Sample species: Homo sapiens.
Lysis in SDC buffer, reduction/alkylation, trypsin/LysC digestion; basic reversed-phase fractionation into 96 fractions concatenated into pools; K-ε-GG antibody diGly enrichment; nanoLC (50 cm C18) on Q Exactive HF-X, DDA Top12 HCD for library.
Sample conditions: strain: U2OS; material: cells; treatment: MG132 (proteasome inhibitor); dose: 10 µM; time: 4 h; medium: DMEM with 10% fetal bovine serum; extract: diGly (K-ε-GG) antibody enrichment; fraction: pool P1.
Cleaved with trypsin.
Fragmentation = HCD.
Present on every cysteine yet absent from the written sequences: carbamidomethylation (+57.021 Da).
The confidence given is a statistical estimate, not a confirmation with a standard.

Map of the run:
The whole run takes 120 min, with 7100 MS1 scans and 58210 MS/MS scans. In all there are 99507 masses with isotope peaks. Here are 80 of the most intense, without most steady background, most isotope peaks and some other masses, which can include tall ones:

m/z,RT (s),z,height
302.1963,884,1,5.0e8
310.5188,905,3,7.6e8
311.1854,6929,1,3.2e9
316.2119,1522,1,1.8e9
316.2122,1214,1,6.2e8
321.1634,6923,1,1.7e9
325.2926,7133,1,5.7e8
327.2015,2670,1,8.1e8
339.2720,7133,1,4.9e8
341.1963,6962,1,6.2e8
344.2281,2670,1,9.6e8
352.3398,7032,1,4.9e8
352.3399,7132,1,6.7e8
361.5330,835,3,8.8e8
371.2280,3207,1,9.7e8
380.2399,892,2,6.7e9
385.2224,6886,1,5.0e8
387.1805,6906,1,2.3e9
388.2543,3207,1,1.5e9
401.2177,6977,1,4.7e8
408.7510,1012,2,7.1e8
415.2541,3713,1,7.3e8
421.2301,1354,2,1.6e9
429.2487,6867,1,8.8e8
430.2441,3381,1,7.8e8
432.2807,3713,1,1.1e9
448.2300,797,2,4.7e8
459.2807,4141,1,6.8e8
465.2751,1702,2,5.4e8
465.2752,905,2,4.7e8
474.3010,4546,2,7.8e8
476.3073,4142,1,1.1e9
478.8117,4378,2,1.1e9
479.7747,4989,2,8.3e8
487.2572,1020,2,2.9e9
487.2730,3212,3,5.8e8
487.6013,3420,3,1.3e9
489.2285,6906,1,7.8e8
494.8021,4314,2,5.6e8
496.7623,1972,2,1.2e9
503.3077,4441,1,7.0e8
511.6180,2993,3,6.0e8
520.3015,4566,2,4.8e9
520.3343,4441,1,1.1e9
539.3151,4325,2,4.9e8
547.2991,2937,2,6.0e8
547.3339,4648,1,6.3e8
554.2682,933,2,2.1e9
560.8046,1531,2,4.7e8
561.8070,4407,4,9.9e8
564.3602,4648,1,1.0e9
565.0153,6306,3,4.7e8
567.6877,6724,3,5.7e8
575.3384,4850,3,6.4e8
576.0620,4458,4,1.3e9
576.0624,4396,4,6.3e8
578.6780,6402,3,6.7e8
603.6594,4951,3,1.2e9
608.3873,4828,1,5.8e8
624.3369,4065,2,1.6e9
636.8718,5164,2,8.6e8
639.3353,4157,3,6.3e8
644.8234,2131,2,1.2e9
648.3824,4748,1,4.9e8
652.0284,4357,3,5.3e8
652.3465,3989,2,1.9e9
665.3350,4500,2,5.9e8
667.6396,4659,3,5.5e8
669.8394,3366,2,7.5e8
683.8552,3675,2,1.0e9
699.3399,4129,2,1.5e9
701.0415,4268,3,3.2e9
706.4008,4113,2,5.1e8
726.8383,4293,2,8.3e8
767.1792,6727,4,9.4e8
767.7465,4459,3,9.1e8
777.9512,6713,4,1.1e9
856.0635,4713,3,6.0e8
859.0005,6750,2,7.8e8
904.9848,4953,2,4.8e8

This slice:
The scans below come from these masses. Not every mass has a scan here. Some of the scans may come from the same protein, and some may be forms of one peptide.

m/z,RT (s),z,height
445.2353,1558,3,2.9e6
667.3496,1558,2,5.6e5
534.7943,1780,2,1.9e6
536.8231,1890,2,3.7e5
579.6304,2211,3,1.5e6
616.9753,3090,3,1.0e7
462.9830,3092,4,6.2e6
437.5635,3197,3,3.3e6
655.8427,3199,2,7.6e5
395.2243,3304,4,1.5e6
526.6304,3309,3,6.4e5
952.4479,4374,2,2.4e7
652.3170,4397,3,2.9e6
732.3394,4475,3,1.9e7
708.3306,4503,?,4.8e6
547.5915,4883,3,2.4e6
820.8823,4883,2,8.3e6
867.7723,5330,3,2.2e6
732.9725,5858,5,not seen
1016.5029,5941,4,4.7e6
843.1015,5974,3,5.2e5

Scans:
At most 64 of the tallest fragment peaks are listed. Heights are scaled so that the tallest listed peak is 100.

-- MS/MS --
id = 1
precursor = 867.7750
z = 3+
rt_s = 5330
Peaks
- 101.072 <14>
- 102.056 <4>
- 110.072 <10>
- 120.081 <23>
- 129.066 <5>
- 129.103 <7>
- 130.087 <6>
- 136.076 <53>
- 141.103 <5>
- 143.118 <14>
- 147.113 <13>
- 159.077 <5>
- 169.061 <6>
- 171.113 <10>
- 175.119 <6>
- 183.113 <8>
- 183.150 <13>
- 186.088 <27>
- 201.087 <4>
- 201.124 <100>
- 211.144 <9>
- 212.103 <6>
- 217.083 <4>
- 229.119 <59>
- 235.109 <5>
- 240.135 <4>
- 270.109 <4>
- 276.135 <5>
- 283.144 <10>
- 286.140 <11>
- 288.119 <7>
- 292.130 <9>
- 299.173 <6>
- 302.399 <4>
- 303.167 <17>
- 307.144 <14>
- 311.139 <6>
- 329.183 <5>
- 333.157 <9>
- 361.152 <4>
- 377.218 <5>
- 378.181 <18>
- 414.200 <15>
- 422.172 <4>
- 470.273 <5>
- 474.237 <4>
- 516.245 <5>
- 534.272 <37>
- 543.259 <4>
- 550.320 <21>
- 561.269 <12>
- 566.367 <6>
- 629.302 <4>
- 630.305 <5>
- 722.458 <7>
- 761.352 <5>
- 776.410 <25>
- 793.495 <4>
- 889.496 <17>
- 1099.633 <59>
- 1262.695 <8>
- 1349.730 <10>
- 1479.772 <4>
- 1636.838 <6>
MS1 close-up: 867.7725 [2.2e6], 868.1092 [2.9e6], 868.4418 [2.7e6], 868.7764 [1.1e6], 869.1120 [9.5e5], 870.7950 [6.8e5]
Ranking:
* DLGQFYAGLSAESYPIIK[+114.0429]GVACK	99%
Protein: EPM2A-interacting protein 1 (EPM2AIP1, Q7L775)
Matched peaks: 201.12 = a2, 229.12 = b2, 1099.63 = y9, 136.08 = Imm-Y, 534.27 = y5, 186.09 = GQ internal, 776.41 = y6, 120.08 = Imm-F, 550.32 = y9^2, 378.18 = y3, 889.50 = y7, 414.20 = b4, 101.07 = Imm-Q, 143.12 = LG-28 internal, 307.14 = y2, 147.11 = y1, 183.15 = PI-28 internal, 561.27 = b5, 286.14 = b3, 283.14 = FY-28 internal, 171.11 = LG internal, 1349.73 = y11, 292.13 = YAG internal, 333.16 = GQF internal, 211.14 = PI internal, 1262.70 = y10, 288.12 = SAE internal, 722.46 = PIIK[+114.0429]GV internal, 129.10 = y1-18, 311.14 = FY internal, 299.17 = LGQ internal, 1636.84 = y14, 566.37 = PIIK[+114.0429] internal, 130.09 = y1-17, 159.08 = SA internal, 129.07 = AG internal, 235.11 = YA internal, 329.18 = AGLS internal, 470.27 = K[+114.0429]GVA internal, 276.14 = QF internal, 102.06 = Imm-E, 217.08 = ES internal, 361.15 = y3-17, 201.09 = AE internal, 543.26 = b5-18, 270.11 = SAE-18 internal

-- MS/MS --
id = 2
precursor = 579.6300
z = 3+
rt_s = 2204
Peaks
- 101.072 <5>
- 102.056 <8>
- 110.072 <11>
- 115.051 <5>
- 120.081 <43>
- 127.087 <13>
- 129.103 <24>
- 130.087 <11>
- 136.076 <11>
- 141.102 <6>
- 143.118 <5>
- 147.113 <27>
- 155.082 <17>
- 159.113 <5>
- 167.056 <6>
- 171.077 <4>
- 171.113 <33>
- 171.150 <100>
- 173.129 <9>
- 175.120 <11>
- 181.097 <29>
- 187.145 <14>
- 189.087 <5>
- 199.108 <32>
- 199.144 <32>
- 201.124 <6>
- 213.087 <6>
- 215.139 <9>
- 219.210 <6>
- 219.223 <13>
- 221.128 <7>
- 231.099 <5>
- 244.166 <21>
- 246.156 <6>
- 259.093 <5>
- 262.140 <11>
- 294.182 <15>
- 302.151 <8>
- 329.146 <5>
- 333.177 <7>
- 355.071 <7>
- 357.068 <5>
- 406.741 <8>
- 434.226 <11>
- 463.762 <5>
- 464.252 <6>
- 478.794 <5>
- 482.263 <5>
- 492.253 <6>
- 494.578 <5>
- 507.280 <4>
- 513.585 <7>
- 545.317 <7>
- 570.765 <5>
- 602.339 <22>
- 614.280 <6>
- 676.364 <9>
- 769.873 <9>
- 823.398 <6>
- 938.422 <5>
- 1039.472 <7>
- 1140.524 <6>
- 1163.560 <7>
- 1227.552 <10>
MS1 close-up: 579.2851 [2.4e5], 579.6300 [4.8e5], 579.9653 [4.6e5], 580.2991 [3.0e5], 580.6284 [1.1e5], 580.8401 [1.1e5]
Ranking:
* VVPTLSTTDM[+15.9949]K[+114.0429]TADK	99%
Protein: Nuclear factor related to kappa-B-binding protein (NFRKB, Q6P4R8)
Matched peaks: 171.15 = a2, 199.14 = b2, 147.11 = y1, 129.10 = y1-18, 262.14 = y2, 130.09 = y1-17, 434.23 = y4, 1227.55 = y10, 769.87 = y13^2, 676.36 = y5, 1163.56 = y10-64, 513.59 = y13^3, 1039.47 = y8, 333.18 = y3, 823.40 = y6, 1140.52 = y9, 614.28 = y10^2, 570.77 = y9^2, 938.42 = y7

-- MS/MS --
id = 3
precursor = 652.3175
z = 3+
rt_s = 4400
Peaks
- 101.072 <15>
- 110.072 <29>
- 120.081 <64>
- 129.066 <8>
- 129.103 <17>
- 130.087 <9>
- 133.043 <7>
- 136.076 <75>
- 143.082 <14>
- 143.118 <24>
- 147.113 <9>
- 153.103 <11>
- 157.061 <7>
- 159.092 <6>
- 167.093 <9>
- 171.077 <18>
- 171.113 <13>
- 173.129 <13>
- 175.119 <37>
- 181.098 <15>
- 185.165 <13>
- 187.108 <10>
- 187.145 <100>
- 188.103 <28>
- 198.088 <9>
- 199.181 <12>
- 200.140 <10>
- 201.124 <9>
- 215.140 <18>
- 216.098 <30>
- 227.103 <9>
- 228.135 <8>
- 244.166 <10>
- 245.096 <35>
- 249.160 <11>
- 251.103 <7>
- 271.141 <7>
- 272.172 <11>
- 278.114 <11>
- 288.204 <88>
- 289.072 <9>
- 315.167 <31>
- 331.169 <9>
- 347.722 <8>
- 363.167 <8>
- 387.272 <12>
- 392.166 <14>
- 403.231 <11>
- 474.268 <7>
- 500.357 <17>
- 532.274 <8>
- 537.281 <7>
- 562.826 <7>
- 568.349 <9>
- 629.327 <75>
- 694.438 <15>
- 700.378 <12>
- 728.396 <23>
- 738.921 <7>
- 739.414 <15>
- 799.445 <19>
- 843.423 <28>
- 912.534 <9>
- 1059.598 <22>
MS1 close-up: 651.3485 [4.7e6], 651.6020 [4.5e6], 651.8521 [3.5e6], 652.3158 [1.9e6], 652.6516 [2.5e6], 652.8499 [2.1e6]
Ranking:
* NTFFK[+114.0429]CTVDVPEDLR	99%
Protein: RNA-binding protein FXR1 (FXR1, P51114)
Matched peaks: 288.20 = y2, 629.33 = y5, 120.08 = Imm-F, 175.12 = y1, 315.17 = y5^2, 216.10 = b2, 188.10 = a2, 843.42 = y7, 728.40 = y6, 403.23 = y3, 198.09 = b2-18, 363.17 = b3, 532.27 = y4, 133.04 = Imm-C(cam), 537.28 = FFK[+114.0429] internal

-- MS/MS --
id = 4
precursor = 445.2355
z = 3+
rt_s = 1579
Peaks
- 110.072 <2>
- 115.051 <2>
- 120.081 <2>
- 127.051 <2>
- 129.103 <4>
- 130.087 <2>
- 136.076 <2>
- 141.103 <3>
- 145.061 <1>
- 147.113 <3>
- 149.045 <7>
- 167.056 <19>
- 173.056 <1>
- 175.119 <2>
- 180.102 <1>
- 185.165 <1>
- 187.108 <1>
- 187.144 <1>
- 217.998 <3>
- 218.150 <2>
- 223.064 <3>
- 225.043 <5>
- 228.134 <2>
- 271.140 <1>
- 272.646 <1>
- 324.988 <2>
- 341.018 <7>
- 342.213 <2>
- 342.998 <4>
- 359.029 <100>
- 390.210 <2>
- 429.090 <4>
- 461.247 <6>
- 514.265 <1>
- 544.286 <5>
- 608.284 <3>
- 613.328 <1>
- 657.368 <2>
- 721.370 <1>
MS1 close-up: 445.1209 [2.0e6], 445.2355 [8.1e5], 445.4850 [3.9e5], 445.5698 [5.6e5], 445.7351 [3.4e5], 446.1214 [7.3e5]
Ranking:
* GDVK[+114.0429]VIM[+15.9949]ATNR	90%
Protein: 26S proteasome regulatory subunit 4 (PSMC1, P62191)
Matched peaks: 461.25 = y4, 544.29 = y5-64, 608.28 = y5, 657.37 = y6-64, 175.12 = y1, 390.21 = y3, 173.06 = b2, 613.33 = b5, 721.37 = y6, 145.06 = a2, 514.27 = b4

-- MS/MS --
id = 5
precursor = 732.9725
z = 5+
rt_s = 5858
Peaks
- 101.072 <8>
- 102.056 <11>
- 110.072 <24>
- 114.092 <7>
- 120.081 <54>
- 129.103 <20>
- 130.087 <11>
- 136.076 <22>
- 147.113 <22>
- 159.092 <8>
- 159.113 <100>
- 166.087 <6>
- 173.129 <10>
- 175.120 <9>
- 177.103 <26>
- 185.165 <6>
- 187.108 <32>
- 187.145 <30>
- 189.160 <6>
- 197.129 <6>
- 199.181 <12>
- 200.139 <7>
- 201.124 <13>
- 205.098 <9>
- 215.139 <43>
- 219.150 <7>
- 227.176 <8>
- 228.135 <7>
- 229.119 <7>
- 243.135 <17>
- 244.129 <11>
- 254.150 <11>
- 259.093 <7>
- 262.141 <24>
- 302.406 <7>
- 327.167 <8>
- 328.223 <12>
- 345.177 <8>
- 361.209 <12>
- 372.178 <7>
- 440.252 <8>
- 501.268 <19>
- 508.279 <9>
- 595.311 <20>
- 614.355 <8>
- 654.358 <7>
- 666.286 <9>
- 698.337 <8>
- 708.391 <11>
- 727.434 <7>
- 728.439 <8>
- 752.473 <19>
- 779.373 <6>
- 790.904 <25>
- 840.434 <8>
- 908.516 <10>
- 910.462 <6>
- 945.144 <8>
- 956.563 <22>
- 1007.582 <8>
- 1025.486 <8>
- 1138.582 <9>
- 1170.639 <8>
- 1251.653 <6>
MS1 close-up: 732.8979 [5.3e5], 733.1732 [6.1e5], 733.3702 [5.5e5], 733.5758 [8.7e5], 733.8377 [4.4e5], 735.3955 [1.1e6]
Ranking:
* SVGTLEEIIDDNHAIVSTSVGSEHYVSILSFVDK	90%
Protein: 26S proteasome regulatory subunit 4 (PSMC1, P62191)
Matched peaks: 159.11 = a2, 120.08 = Imm-F, 215.14 = TL internal, 187.11 = b2, 187.15 = TL-28 internal, 790.90 = y14^2, 262.14 = y2, 110.07 = Imm-H, 136.08 = Imm-Y, 147.11 = y1, 595.31 = y5, 129.10 = y1-18, 243.14 = LE internal, 201.12 = SI internal, 199.18 = II-28 internal, 361.21 = y3, 102.06 = Imm-E, 244.13 = b3, 708.39 = y6, 130.09 = y1-17, 173.13 = SI-28 internal, 908.52 = y8, 508.28 = y4, 327.17 = b4-18, 345.18 = b4, 227.18 = II internal, 440.25 = b5-18, 840.43 = y15^2, 698.34 = b7-18, 1007.58 = y9, 1170.64 = y10, 654.36 = y11^2, 259.09 = EE internal, 229.12 = ID internal, 372.18 = LEE internal, 197.13 = TL-18 internal

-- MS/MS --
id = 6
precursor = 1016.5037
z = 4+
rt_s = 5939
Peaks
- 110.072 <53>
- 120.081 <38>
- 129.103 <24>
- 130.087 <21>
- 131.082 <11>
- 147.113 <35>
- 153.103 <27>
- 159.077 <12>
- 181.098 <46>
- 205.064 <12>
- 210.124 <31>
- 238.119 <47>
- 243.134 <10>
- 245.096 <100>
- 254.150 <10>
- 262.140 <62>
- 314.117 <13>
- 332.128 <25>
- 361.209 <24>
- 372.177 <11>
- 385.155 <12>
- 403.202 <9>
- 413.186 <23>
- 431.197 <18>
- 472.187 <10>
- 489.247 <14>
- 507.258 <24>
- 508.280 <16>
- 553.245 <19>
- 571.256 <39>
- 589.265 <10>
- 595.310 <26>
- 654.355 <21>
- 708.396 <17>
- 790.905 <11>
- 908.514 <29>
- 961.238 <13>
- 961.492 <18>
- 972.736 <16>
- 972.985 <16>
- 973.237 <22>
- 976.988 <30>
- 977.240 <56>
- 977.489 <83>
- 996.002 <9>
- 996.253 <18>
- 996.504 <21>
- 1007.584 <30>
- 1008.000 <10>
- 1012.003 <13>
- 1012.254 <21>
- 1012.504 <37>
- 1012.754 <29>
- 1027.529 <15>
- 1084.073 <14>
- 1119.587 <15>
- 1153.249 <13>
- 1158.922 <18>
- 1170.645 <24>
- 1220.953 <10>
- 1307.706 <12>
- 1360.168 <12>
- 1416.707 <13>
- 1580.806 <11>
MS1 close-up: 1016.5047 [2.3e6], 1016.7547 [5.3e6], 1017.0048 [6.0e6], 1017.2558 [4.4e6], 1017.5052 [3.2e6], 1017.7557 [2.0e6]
Against scan 5, the neutral mass is about 402.16 Da heavier. Shared peaks include that scan's y4, y5, y6, y8, y9, y10, y11^2 and y14^2. Shifted by that mass: that scan's b2 to 589.27 (b6 here).
Ranking:
* GTPM[+15.9949]SVGTLEEIIDDNHAIVSTSVGSEHYVSILSFVDK	99%
Protein: 26S proteasome regulatory subunit 4 (PSMC1, P62191)
Matched peaks: 245.10 = PM[+15.9949] internal, 977.49 = y36^4 M+2, 262.14 = y2, 977.24 = y36^4 M+1, 110.07 = Imm-H, 238.12 = b3-18, 571.26 = b6-18, 120.08 = Imm-F, 1012.50 = precursor-17^4 M+1, 147.11 = y1, 1007.58 = y9, 976.99 = y36^4, 908.51 = y8, 1012.75 = precursor-17^4 M+2, 595.31 = y5, 332.13 = PM[+15.9949]S internal, 361.21 = y3, 129.10 = y1-18, 1170.65 = y10, 1012.25 = precursor-17^4, 654.36 = y11^2, 130.09 = y1-17, 1158.92 = y32^3, 431.20 = PM[+15.9949]SV internal, 708.40 = y6, 508.28 = y4, 1027.53 = y19^2, 1119.59 = y21^2, 1084.07 = y20^2, 314.12 = PM[+15.9949]S-18 internal, 1416.71 = y26^2, 1012.00 = precursor-18^4, 1307.71 = y11, 385.16 = b4-18, 1360.17 = y25^2, 159.08 = b2, 372.18 = LEE internal, 1580.81 = y14, 790.91 = y14^2, 131.08 = a2, 589.27 = b6, 472.19 = b5-18, 243.13 = LE internal, 1220.95 = y34^3

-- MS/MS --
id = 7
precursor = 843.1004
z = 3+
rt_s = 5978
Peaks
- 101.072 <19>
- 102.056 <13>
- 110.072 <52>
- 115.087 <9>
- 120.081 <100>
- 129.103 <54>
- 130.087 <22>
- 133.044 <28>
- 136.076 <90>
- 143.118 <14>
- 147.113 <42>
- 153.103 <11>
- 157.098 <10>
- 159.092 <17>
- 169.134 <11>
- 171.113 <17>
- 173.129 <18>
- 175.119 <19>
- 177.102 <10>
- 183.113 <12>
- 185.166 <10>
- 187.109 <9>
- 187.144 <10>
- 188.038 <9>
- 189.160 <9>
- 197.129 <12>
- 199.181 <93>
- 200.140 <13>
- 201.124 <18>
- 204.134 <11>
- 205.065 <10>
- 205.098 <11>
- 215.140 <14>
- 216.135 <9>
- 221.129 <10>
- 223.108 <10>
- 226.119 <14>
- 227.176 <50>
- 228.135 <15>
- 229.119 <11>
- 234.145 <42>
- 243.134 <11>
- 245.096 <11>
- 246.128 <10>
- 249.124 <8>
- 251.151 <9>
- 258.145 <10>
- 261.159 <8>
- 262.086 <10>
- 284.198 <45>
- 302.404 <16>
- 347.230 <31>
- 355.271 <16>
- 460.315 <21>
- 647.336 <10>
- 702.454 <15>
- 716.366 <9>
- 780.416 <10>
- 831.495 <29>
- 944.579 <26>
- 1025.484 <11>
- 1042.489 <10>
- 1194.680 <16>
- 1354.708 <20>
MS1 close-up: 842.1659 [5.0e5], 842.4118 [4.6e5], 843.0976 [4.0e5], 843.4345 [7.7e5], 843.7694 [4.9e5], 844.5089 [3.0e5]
Ranking:
* ILGVGM[+15.9949]EEQSICSYLEK[+114.0429]ILSK	99%
Protein: ATPase PAAT (PAAT, Q9H8K7)
Matched peaks: 199.18 = a2, 136.08 = Imm-Y, 129.10 = y1-18, 227.18 = b2, 284.20 = b3, 234.15 = y2, 147.11 = y1, 347.23 = y3, 831.50 = y6, 133.04 = Imm-C(cam), 944.58 = y7, 130.09 = y1-17, 460.32 = y4, 1354.71 = y10, 101.07 = Imm-Q, 173.13 = SI-28 internal, 201.12 = SI internal, 171.11 = LG internal, 1194.68 = y9, 702.45 = y5, 215.14 = LE-28 internal, 143.12 = LG-28 internal, 102.06 = Imm-E, 183.11 = SI-18 internal, 1025.48 = b17-18^2, 243.13 = LE internal, 205.07 = GM[+15.9949] internal, 1042.49 = b10-18, 157.10 = GV internal, 716.37 = b7, 216.14 = y2-18

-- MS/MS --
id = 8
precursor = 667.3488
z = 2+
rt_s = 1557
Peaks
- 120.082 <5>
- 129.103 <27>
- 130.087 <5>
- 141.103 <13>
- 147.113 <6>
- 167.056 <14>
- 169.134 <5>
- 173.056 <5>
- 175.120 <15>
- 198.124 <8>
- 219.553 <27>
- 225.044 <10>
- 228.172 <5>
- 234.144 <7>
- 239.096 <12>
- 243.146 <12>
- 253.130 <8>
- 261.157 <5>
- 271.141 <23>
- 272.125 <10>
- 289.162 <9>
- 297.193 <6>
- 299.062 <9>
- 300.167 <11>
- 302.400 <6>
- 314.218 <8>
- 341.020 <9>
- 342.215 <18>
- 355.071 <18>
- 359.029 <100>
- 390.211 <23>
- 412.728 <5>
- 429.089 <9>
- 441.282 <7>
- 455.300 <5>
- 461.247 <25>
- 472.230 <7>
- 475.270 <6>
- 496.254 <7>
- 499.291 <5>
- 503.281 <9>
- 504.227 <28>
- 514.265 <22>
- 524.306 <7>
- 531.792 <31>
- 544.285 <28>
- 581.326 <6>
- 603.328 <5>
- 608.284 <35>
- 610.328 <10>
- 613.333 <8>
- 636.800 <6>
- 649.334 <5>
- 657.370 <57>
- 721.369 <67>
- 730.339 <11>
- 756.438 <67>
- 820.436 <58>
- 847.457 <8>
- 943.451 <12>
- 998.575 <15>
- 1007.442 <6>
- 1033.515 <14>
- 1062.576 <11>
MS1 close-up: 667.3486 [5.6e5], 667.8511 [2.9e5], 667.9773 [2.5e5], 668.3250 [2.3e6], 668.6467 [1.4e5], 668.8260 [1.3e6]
The same neutral mass as scan 4, in a different charge state and at about the same time. Shared peaks include that scan's b2, b4, b5, y1, y3, y4, y5 and y6.
Ranking:
* GDVK[+114.0429]VIM[+15.9949]ATNR	99%
Protein: 26S proteasome regulatory subunit 4 (PSMC1, P62191)
Matched peaks: 756.44 = y7-64, 721.37 = y6, 820.44 = y7, 657.37 = y6-64, 608.28 = y5, 531.79 = y8^2, 544.29 = y5-64, 461.25 = y4, 390.21 = y3, 514.27 = b4, 175.12 = y1, 998.58 = y8-64, 1062.58 = y8, 272.13 = b3, 289.16 = y2, 613.33 = b5, 496.25 = b4-18, 441.28 = VK[+114.0429]V internal, 581.33 = y9^2, 455.30 = K[+114.0429]VI internal, 173.06 = b2

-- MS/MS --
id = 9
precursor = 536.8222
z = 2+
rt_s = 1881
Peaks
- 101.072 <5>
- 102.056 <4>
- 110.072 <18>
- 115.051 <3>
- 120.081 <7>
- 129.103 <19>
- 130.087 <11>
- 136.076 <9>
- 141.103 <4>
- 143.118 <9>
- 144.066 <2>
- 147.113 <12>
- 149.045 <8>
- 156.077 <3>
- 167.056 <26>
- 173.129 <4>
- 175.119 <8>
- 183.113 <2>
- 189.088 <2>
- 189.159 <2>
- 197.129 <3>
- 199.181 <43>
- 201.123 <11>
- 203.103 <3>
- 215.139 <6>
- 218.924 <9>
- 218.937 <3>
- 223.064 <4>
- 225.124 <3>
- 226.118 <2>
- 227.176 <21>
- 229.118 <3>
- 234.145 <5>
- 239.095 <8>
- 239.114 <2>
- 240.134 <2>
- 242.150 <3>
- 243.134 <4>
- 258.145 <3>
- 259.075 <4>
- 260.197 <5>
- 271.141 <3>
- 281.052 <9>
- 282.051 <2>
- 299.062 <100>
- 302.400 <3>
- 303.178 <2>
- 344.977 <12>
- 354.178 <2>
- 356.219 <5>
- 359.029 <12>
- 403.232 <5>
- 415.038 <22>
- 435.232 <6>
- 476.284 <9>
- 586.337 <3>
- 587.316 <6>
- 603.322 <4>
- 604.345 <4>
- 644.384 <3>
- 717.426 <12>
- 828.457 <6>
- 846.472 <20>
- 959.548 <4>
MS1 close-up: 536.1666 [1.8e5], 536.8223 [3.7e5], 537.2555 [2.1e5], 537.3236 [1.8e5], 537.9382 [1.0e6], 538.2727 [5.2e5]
Ranking:
* LLELQK[+114.0429]SK	99%
Protein: Snurportin-1 (SNUPN, O95149)
Matched peaks: 199.18 = a2, 227.18 = b2, 846.47 = y6, 129.10 = y1-18, 147.11 = y1, 717.43 = y5, 130.09 = y1-17, 476.28 = y3, 587.32 = y4-17, 828.46 = y6-18, 101.07 = Imm-Q, 234.15 = y2, 356.22 = b3, 959.55 = y7, 102.06 = Imm-E, 604.35 = y4, 586.34 = y4-18

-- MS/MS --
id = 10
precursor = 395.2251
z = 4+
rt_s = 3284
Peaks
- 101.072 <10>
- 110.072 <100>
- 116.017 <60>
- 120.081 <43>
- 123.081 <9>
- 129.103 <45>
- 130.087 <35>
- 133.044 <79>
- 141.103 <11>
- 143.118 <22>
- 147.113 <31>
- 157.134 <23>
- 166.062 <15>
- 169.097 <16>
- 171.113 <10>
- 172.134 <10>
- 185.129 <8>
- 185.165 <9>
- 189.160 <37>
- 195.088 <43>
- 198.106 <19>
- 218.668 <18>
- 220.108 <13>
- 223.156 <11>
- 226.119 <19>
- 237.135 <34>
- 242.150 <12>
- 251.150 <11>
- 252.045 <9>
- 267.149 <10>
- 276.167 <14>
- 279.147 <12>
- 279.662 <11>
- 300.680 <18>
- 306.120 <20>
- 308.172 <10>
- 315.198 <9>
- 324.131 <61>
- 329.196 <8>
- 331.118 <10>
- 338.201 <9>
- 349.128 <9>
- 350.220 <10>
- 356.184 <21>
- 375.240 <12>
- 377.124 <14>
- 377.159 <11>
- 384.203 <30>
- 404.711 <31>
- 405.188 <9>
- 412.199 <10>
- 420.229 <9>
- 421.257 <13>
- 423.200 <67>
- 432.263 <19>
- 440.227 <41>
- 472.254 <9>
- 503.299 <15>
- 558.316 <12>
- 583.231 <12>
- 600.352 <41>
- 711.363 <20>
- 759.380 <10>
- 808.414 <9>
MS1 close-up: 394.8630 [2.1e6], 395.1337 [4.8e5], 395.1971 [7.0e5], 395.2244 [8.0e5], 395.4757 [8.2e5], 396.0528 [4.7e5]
Ranking:
* VHIIGHIPPGHCLK	99%
Protein: Sphingomyelin phosphodiesterase (SMPD1, P17405)
Matched peaks: 110.07 = Imm-H, 133.04 = Imm-C(cam), 129.10 = y1-18, 130.09 = y1-17, 237.14 = b2, 147.11 = y1, 404.71 = y7^2, 356.18 = y6^2, 711.36 = y6, 421.26 = HIIG internal, 279.15 = y4^2, 350.22 = b3, 308.17 = IGH internal, 808.41 = y7, 420.23 = y3, 329.20 = b6^2

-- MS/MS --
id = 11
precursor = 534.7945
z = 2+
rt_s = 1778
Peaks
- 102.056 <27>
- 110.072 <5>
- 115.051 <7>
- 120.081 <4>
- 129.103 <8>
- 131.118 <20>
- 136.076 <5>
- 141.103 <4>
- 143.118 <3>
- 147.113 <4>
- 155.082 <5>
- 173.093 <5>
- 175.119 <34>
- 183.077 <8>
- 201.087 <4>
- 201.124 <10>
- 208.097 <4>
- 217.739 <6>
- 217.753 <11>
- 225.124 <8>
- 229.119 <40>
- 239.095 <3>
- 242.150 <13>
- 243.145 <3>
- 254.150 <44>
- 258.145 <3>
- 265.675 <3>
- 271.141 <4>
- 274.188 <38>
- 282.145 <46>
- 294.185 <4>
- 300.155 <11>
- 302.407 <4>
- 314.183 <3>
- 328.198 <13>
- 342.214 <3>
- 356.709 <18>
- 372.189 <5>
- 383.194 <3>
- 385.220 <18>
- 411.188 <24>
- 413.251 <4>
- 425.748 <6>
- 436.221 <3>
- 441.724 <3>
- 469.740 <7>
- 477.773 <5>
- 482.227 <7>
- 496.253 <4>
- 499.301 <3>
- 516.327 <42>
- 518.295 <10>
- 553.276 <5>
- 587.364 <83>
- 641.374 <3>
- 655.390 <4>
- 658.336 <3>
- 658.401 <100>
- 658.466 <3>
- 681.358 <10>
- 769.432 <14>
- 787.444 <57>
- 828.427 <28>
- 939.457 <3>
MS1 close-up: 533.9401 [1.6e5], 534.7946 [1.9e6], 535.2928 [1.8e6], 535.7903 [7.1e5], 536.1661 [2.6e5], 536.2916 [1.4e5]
Ranking:
* [-17.0265]-QAVEAAK[+114.0429]VR	99%
Protein: Small ribosomal subunit protein mS22 (MRPS22, P82650)
Matched peaks: 658.40 = y5, 587.36 = y4, 787.44 = y6, 282.15 = b3, 254.15 = a3, 516.33 = y3, 229.12 = VE internal, 274.19 = y2, 175.12 = y1, 102.06 = Imm-E, 411.19 = b4, 385.22 = y6-18^2, 769.43 = y6-18, 300.16 = AVE internal, 201.12 = VE-28 internal, 183.08 = b2, 482.23 = b5, 155.08 = a2, 173.09 = EA-28 internal, 294.19 = y4^2, 201.09 = EA internal, 413.25 = AK[+114.0429]V internal, 641.37 = y5-17, 314.18 = AK[+114.0429] internal, 499.30 = y3-17, 342.21 = K[+114.0429]V internal, 383.19 = a4

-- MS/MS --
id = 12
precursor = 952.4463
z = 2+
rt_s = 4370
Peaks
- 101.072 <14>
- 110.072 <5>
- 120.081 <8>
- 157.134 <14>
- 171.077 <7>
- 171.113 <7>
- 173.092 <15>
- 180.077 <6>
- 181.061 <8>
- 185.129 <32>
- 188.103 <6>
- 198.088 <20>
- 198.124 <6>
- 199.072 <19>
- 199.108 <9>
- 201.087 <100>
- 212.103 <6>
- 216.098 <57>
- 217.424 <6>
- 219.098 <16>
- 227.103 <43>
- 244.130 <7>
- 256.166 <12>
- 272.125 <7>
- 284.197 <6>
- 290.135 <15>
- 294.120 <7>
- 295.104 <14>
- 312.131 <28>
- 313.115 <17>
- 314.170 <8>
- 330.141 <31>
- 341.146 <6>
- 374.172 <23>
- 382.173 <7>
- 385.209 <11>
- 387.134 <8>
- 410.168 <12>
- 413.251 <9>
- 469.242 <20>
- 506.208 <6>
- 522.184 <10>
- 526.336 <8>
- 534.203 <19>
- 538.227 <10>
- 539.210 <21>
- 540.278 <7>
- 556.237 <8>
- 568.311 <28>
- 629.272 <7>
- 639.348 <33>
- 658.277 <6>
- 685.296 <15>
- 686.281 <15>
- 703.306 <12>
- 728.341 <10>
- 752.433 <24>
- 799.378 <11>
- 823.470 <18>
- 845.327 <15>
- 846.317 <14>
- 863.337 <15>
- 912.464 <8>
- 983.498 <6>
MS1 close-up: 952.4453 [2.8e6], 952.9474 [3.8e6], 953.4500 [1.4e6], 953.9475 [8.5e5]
Ranking:
* QSNPEFCPEK[+114.0429]VALAEA	90%
Protein: Transmembrane protein 248 (TMEM248, Q9NWD8)
Matched peaks: 201.09 = y2-18, 216.10 = b2, 227.10 = PE internal, 639.35 = PEK[+114.0429]VA internal, 185.13 = AL internal, 330.14 = b3, 312.13 = b3-18, 568.31 = PEK[+114.0429]V internal, 752.43 = PEK[+114.0429]VAL internal, 374.17 = PEF internal, 539.21 = b5-17, 469.24 = PEK[+114.0429] internal, 198.09 = b2-18, 199.07 = b2-17, 534.20 = PEFC internal, 313.12 = b3-17, 219.10 = y2, 685.30 = b6-18, 845.33 = b7-18, 686.28 = b6-17, 863.34 = b7, 290.14 = y3, 157.13 = AL-28 internal, 101.07 = a1, 846.32 = b7-17, 703.31 = b6, 410.17 = b4-17, 256.17 = ALA internal, 799.38 = b13-17^2, 385.21 = y4-18, 538.23 = b5-18, 413.25 = K[+114.0429]VA internal, 199.11 = PE-28 internal, 387.13 = CPE internal, 314.17 = LAE internal, 120.08 = Imm-F, 556.24 = b5, 526.34 = K[+114.0429]VAL internal, 272.13 = y3-18, 629.27 = CPEK[+114.0429] internal, 171.11 = VA internal, 341.15 = NPE internal, 212.10 = NP internal, 188.10 = a2, 284.20 = VAL internal

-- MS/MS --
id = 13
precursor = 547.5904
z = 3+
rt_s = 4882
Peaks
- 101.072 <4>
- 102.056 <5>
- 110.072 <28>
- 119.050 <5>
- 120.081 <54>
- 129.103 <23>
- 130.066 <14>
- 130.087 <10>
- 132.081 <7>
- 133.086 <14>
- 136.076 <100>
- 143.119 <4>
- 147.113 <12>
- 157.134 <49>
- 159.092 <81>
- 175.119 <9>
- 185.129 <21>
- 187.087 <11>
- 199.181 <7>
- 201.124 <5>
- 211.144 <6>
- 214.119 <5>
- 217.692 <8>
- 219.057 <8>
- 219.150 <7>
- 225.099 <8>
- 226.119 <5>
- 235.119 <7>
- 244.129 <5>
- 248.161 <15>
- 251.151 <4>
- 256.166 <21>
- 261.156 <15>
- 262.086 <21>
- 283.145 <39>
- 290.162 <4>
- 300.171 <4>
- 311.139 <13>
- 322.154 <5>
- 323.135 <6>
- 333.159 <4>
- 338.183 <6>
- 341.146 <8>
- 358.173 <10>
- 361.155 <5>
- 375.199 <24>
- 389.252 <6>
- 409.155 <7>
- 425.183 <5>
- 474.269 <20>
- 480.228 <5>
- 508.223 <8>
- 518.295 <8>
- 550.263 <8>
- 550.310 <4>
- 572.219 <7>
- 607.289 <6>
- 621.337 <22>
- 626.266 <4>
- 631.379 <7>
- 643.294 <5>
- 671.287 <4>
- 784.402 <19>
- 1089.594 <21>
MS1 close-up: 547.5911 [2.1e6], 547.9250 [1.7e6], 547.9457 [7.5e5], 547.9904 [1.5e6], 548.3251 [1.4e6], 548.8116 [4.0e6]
Ranking:
* YFGGM[+15.9949]VWYFVNNK	99%
Protein: Small ribosomal subunit protein mS22 (MRPS22, P82650)
Matched peaks: 136.08 = Imm-Y, 159.09 = Imm-W, 120.08 = Imm-F, 283.15 = a2, 375.20 = y3, 129.10 = y1-18, 621.34 = y5, 262.09 = GGM[+15.9949] internal, 474.27 = y4, 784.40 = y6, 261.16 = y2, 311.14 = b2, 147.11 = y1, 358.17 = y3-17, 130.09 = y1-17, 508.22 = b5-64, 572.22 = b5, 409.16 = FGGM[+15.9949] internal, 607.29 = b6-64, 361.16 = GGM[+15.9949]V internal, 244.13 = y2-17, 425.18 = b4, 214.12 = VN internal, 643.29 = a6, 671.29 = b6

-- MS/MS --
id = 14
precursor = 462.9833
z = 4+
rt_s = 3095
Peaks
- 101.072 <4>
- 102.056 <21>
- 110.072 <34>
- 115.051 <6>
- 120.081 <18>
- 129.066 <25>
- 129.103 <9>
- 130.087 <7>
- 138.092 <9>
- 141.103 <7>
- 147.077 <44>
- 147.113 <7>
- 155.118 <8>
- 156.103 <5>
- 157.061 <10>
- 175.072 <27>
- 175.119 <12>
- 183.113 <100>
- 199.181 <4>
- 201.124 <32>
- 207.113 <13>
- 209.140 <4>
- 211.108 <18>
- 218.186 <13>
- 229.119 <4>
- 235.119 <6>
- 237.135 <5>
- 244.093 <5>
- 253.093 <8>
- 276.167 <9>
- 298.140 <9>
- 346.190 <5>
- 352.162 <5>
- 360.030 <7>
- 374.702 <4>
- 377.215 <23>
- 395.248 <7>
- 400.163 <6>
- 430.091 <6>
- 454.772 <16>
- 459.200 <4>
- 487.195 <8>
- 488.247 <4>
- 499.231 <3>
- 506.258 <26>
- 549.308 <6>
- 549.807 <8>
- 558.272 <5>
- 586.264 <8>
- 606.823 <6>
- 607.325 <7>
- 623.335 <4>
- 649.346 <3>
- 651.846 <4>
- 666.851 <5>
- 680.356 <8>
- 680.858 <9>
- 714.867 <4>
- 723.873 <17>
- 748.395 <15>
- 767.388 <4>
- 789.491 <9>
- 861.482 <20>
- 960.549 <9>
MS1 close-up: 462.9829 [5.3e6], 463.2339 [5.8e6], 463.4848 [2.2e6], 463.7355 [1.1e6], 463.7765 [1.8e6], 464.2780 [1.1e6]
Ranking:
* EVSSSFDHVIK[+114.0429]ETTR	99%
Protein: Mitochondrial carrier homolog 2 (MTCH2, Q9Y6C9)
Matched peaks: 110.07 = Imm-H, 201.12 = a2, 506.26 = y4, 377.22 = y3, 102.06 = a1, 861.48 = y6, 120.08 = Imm-F, 211.11 = b2-18, 723.87 = y11^2, 748.40 = y5, 175.12 = y1, 680.86 = y10^2 M+1, 960.55 = y7, 276.17 = y2, 298.14 = b3-18, 487.20 = SFDH internal, 680.36 = y10^2, 549.81 = y8^2 M+1, 607.33 = y9^2 M+1, 549.31 = y8^2, 606.82 = y9^2, 400.16 = FDH internal, 352.16 = DHV internal, 488.25 = y4-18, 767.39 = y12^2, 229.12 = b2, 374.70 = y5^2, 714.87 = y11-18^2, 499.23 = FDHV internal

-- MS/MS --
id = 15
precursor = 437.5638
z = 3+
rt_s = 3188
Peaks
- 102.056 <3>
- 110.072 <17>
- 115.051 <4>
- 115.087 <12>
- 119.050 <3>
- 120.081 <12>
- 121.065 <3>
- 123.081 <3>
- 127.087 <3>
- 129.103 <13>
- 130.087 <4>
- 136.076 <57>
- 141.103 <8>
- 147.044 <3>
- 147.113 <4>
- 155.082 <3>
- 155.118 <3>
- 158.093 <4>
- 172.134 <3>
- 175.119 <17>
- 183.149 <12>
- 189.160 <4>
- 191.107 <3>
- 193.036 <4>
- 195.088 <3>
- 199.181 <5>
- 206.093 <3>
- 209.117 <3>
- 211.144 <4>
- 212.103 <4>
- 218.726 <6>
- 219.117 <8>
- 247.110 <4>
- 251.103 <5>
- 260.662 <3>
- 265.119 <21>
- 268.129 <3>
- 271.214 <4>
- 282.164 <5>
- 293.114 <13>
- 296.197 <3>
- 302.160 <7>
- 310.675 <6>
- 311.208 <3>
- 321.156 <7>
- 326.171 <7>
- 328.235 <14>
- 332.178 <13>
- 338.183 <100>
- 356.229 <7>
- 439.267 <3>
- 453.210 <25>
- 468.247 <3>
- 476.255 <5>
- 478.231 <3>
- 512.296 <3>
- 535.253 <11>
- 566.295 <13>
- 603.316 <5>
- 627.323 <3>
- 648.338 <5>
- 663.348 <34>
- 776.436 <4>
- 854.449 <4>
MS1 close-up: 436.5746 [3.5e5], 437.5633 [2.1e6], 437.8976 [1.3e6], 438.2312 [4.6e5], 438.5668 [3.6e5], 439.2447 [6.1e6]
Ranking:
* YEK[+114.0429]LPLDYR	99%
Protein: KICSTOR complex protein SZT2 (SZT2, Q5T011)
Matched peaks: 338.18 = y2, 136.08 = Imm-Y, 663.35 = y5, 453.21 = y3, 265.12 = a2, 175.12 = y1, 328.24 = K[+114.0429]L-28 internal, 566.30 = y4, 293.11 = b2, 332.18 = y5^2, 183.15 = LP-28 internal, 535.25 = b3, 326.17 = PLD internal, 356.23 = K[+114.0429]L internal, 321.16 = y2-17, 648.34 = b4, 211.14 = LP internal, 158.09 = y1-17, 776.44 = y6, 102.06 = Imm-E, 268.13 = b3^2

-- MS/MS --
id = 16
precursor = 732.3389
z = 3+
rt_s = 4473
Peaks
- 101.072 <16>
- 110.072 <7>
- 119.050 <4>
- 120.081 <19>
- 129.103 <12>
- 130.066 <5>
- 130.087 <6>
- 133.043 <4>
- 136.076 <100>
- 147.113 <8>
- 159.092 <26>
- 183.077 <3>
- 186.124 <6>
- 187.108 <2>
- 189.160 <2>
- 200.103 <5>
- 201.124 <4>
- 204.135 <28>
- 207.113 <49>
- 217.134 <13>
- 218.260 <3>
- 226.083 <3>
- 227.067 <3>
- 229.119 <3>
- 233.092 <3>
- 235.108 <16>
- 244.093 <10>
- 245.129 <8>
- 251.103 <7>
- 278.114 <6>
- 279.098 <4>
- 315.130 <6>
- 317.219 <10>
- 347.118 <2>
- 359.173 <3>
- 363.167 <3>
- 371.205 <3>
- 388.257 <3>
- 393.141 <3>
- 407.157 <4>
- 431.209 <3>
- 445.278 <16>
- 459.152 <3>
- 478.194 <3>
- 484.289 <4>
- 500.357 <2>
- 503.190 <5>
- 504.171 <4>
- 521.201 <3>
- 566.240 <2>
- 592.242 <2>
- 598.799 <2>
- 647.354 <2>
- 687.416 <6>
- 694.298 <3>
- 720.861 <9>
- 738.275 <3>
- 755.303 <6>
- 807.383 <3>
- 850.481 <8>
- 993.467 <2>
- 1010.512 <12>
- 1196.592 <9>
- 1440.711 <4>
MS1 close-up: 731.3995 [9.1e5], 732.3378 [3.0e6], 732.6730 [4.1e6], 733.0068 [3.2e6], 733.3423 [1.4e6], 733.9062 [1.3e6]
Ranking:
* YAQDYNPFWCYK[+114.0429]GAIGK	99%
Protein: Transmembrane protein 248 (TMEM248, Q9NWD8)
Matched peaks: 136.08 = Imm-Y, 207.11 = a2, 204.14 = y2, 159.09 = Imm-W, 120.08 = Imm-F, 235.11 = b2, 445.28 = y5, 101.07 = Imm-Q, 217.13 = PF-28 internal, 129.10 = y1-18, 1010.51 = y8, 317.22 = y3, 244.09 = QD internal, 720.86 = y11^2, 1196.59 = y9, 850.48 = y7, 245.13 = PF internal, 147.11 = y1, 251.10 = DY-28 internal, 278.11 = YN internal, 687.42 = y6, 130.09 = y1-17, 186.12 = y2-18, 315.13 = AQD internal, 755.30 = b6, 200.10 = AQ internal, 484.29 = K[+114.0429]GAI internal, 1440.71 = y11, 133.04 = Imm-C(cam), 279.10 = DY internal, 407.16 = QDY internal, 371.21 = K[+114.0429]GA internal, 478.19 = b4, 431.21 = PFW internal, 388.26 = y4, 363.17 = b3, 738.28 = b6-17, 393.14 = DYN internal, 359.17 = NPF internal, 521.20 = QDYN internal, 187.11 = y2-17, 347.12 = WC internal, 598.80 = y9^2, 566.24 = CYK[+114.0429] internal

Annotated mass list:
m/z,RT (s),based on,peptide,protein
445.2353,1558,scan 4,GDVK[+114.0429]VIM[+15.9949]ATNR,PSMC1
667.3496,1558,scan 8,GDVK[+114.0429]VIM[+15.9949]ATNR,PSMC1
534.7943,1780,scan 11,[-17.0265]-QAVEAAK[+114.0429]VR,MRPS22
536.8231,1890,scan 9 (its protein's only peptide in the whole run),LLELQK[+114.0429]SK,SNUPN (rests on one peptide)
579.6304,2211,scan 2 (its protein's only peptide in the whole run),VVPTLSTTDM[+15.9949]K[+114.0429]TADK,NFRKB (rests on one peptide)
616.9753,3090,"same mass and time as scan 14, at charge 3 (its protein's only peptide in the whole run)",EVSSSFDHVIK[+114.0429]ETTR,MTCH2 (rests on one peptide)
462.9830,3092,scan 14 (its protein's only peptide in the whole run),EVSSSFDHVIK[+114.0429]ETTR,MTCH2 (rests on one peptide)
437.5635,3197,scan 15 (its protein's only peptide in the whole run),YEK[+114.0429]LPLDYR,SZT2 (rests on one peptide)
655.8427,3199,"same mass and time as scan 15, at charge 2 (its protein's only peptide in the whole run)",YEK[+114.0429]LPLDYR,SZT2 (rests on one peptide)
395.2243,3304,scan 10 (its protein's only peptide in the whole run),VHIIGHIPPGHCLK,SMPD1 (rests on one peptide)
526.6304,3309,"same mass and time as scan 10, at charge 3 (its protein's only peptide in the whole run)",VHIIGHIPPGHCLK,SMPD1 (rests on one peptide)
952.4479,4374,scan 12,QSNPEFCPEK[+114.0429]VALAEA,TMEM248
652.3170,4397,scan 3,NTFFK[+114.0429]CTVDVPEDLR,FXR1
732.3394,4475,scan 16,YAQDYNPFWCYK[+114.0429]GAIGK,TMEM248
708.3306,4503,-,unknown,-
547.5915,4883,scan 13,YFGGM[+15.9949]VWYFVNNK,MRPS22
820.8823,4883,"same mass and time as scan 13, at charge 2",YFGGM[+15.9949]VWYFVNNK,MRPS22
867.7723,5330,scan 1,DLGQFYAGLSAESYPIIK[+114.0429]GVACK,EPM2AIP1
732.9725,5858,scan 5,SVGTLEEIIDDNHAIVSTSVGSEHYVSILSFVDK,PSMC1
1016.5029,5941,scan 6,GTPM[+15.9949]SVGTLEEIIDDNHAIVSTSVGSEHYVSILSFVDK,PSMC1
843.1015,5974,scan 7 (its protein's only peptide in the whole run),ILGVGM[+15.9949]EEQSICSYLEK[+114.0429]ILSK,PAAT (rests on one peptide)

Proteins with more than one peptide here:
- Scans 4, 5, 6 and 8: 3 peptides of 26S proteasome regulatory subunit 4 (PSMC1, P62191). These scans cover residues 104-141 and 323-333 of its 440 residues.
- Scans 11 and 13: 2 peptides of Small ribosomal subunit protein mS22 (MRPS22, P82650). These scans cover residues 117-125 and 267-279 of its 360 residues.
- Scans 12 and 16: 2 peptides of Transmembrane protein 248 (TMEM248, Q9NWD8). These scans cover residues 229-245 and 299-314 of its 314 residues.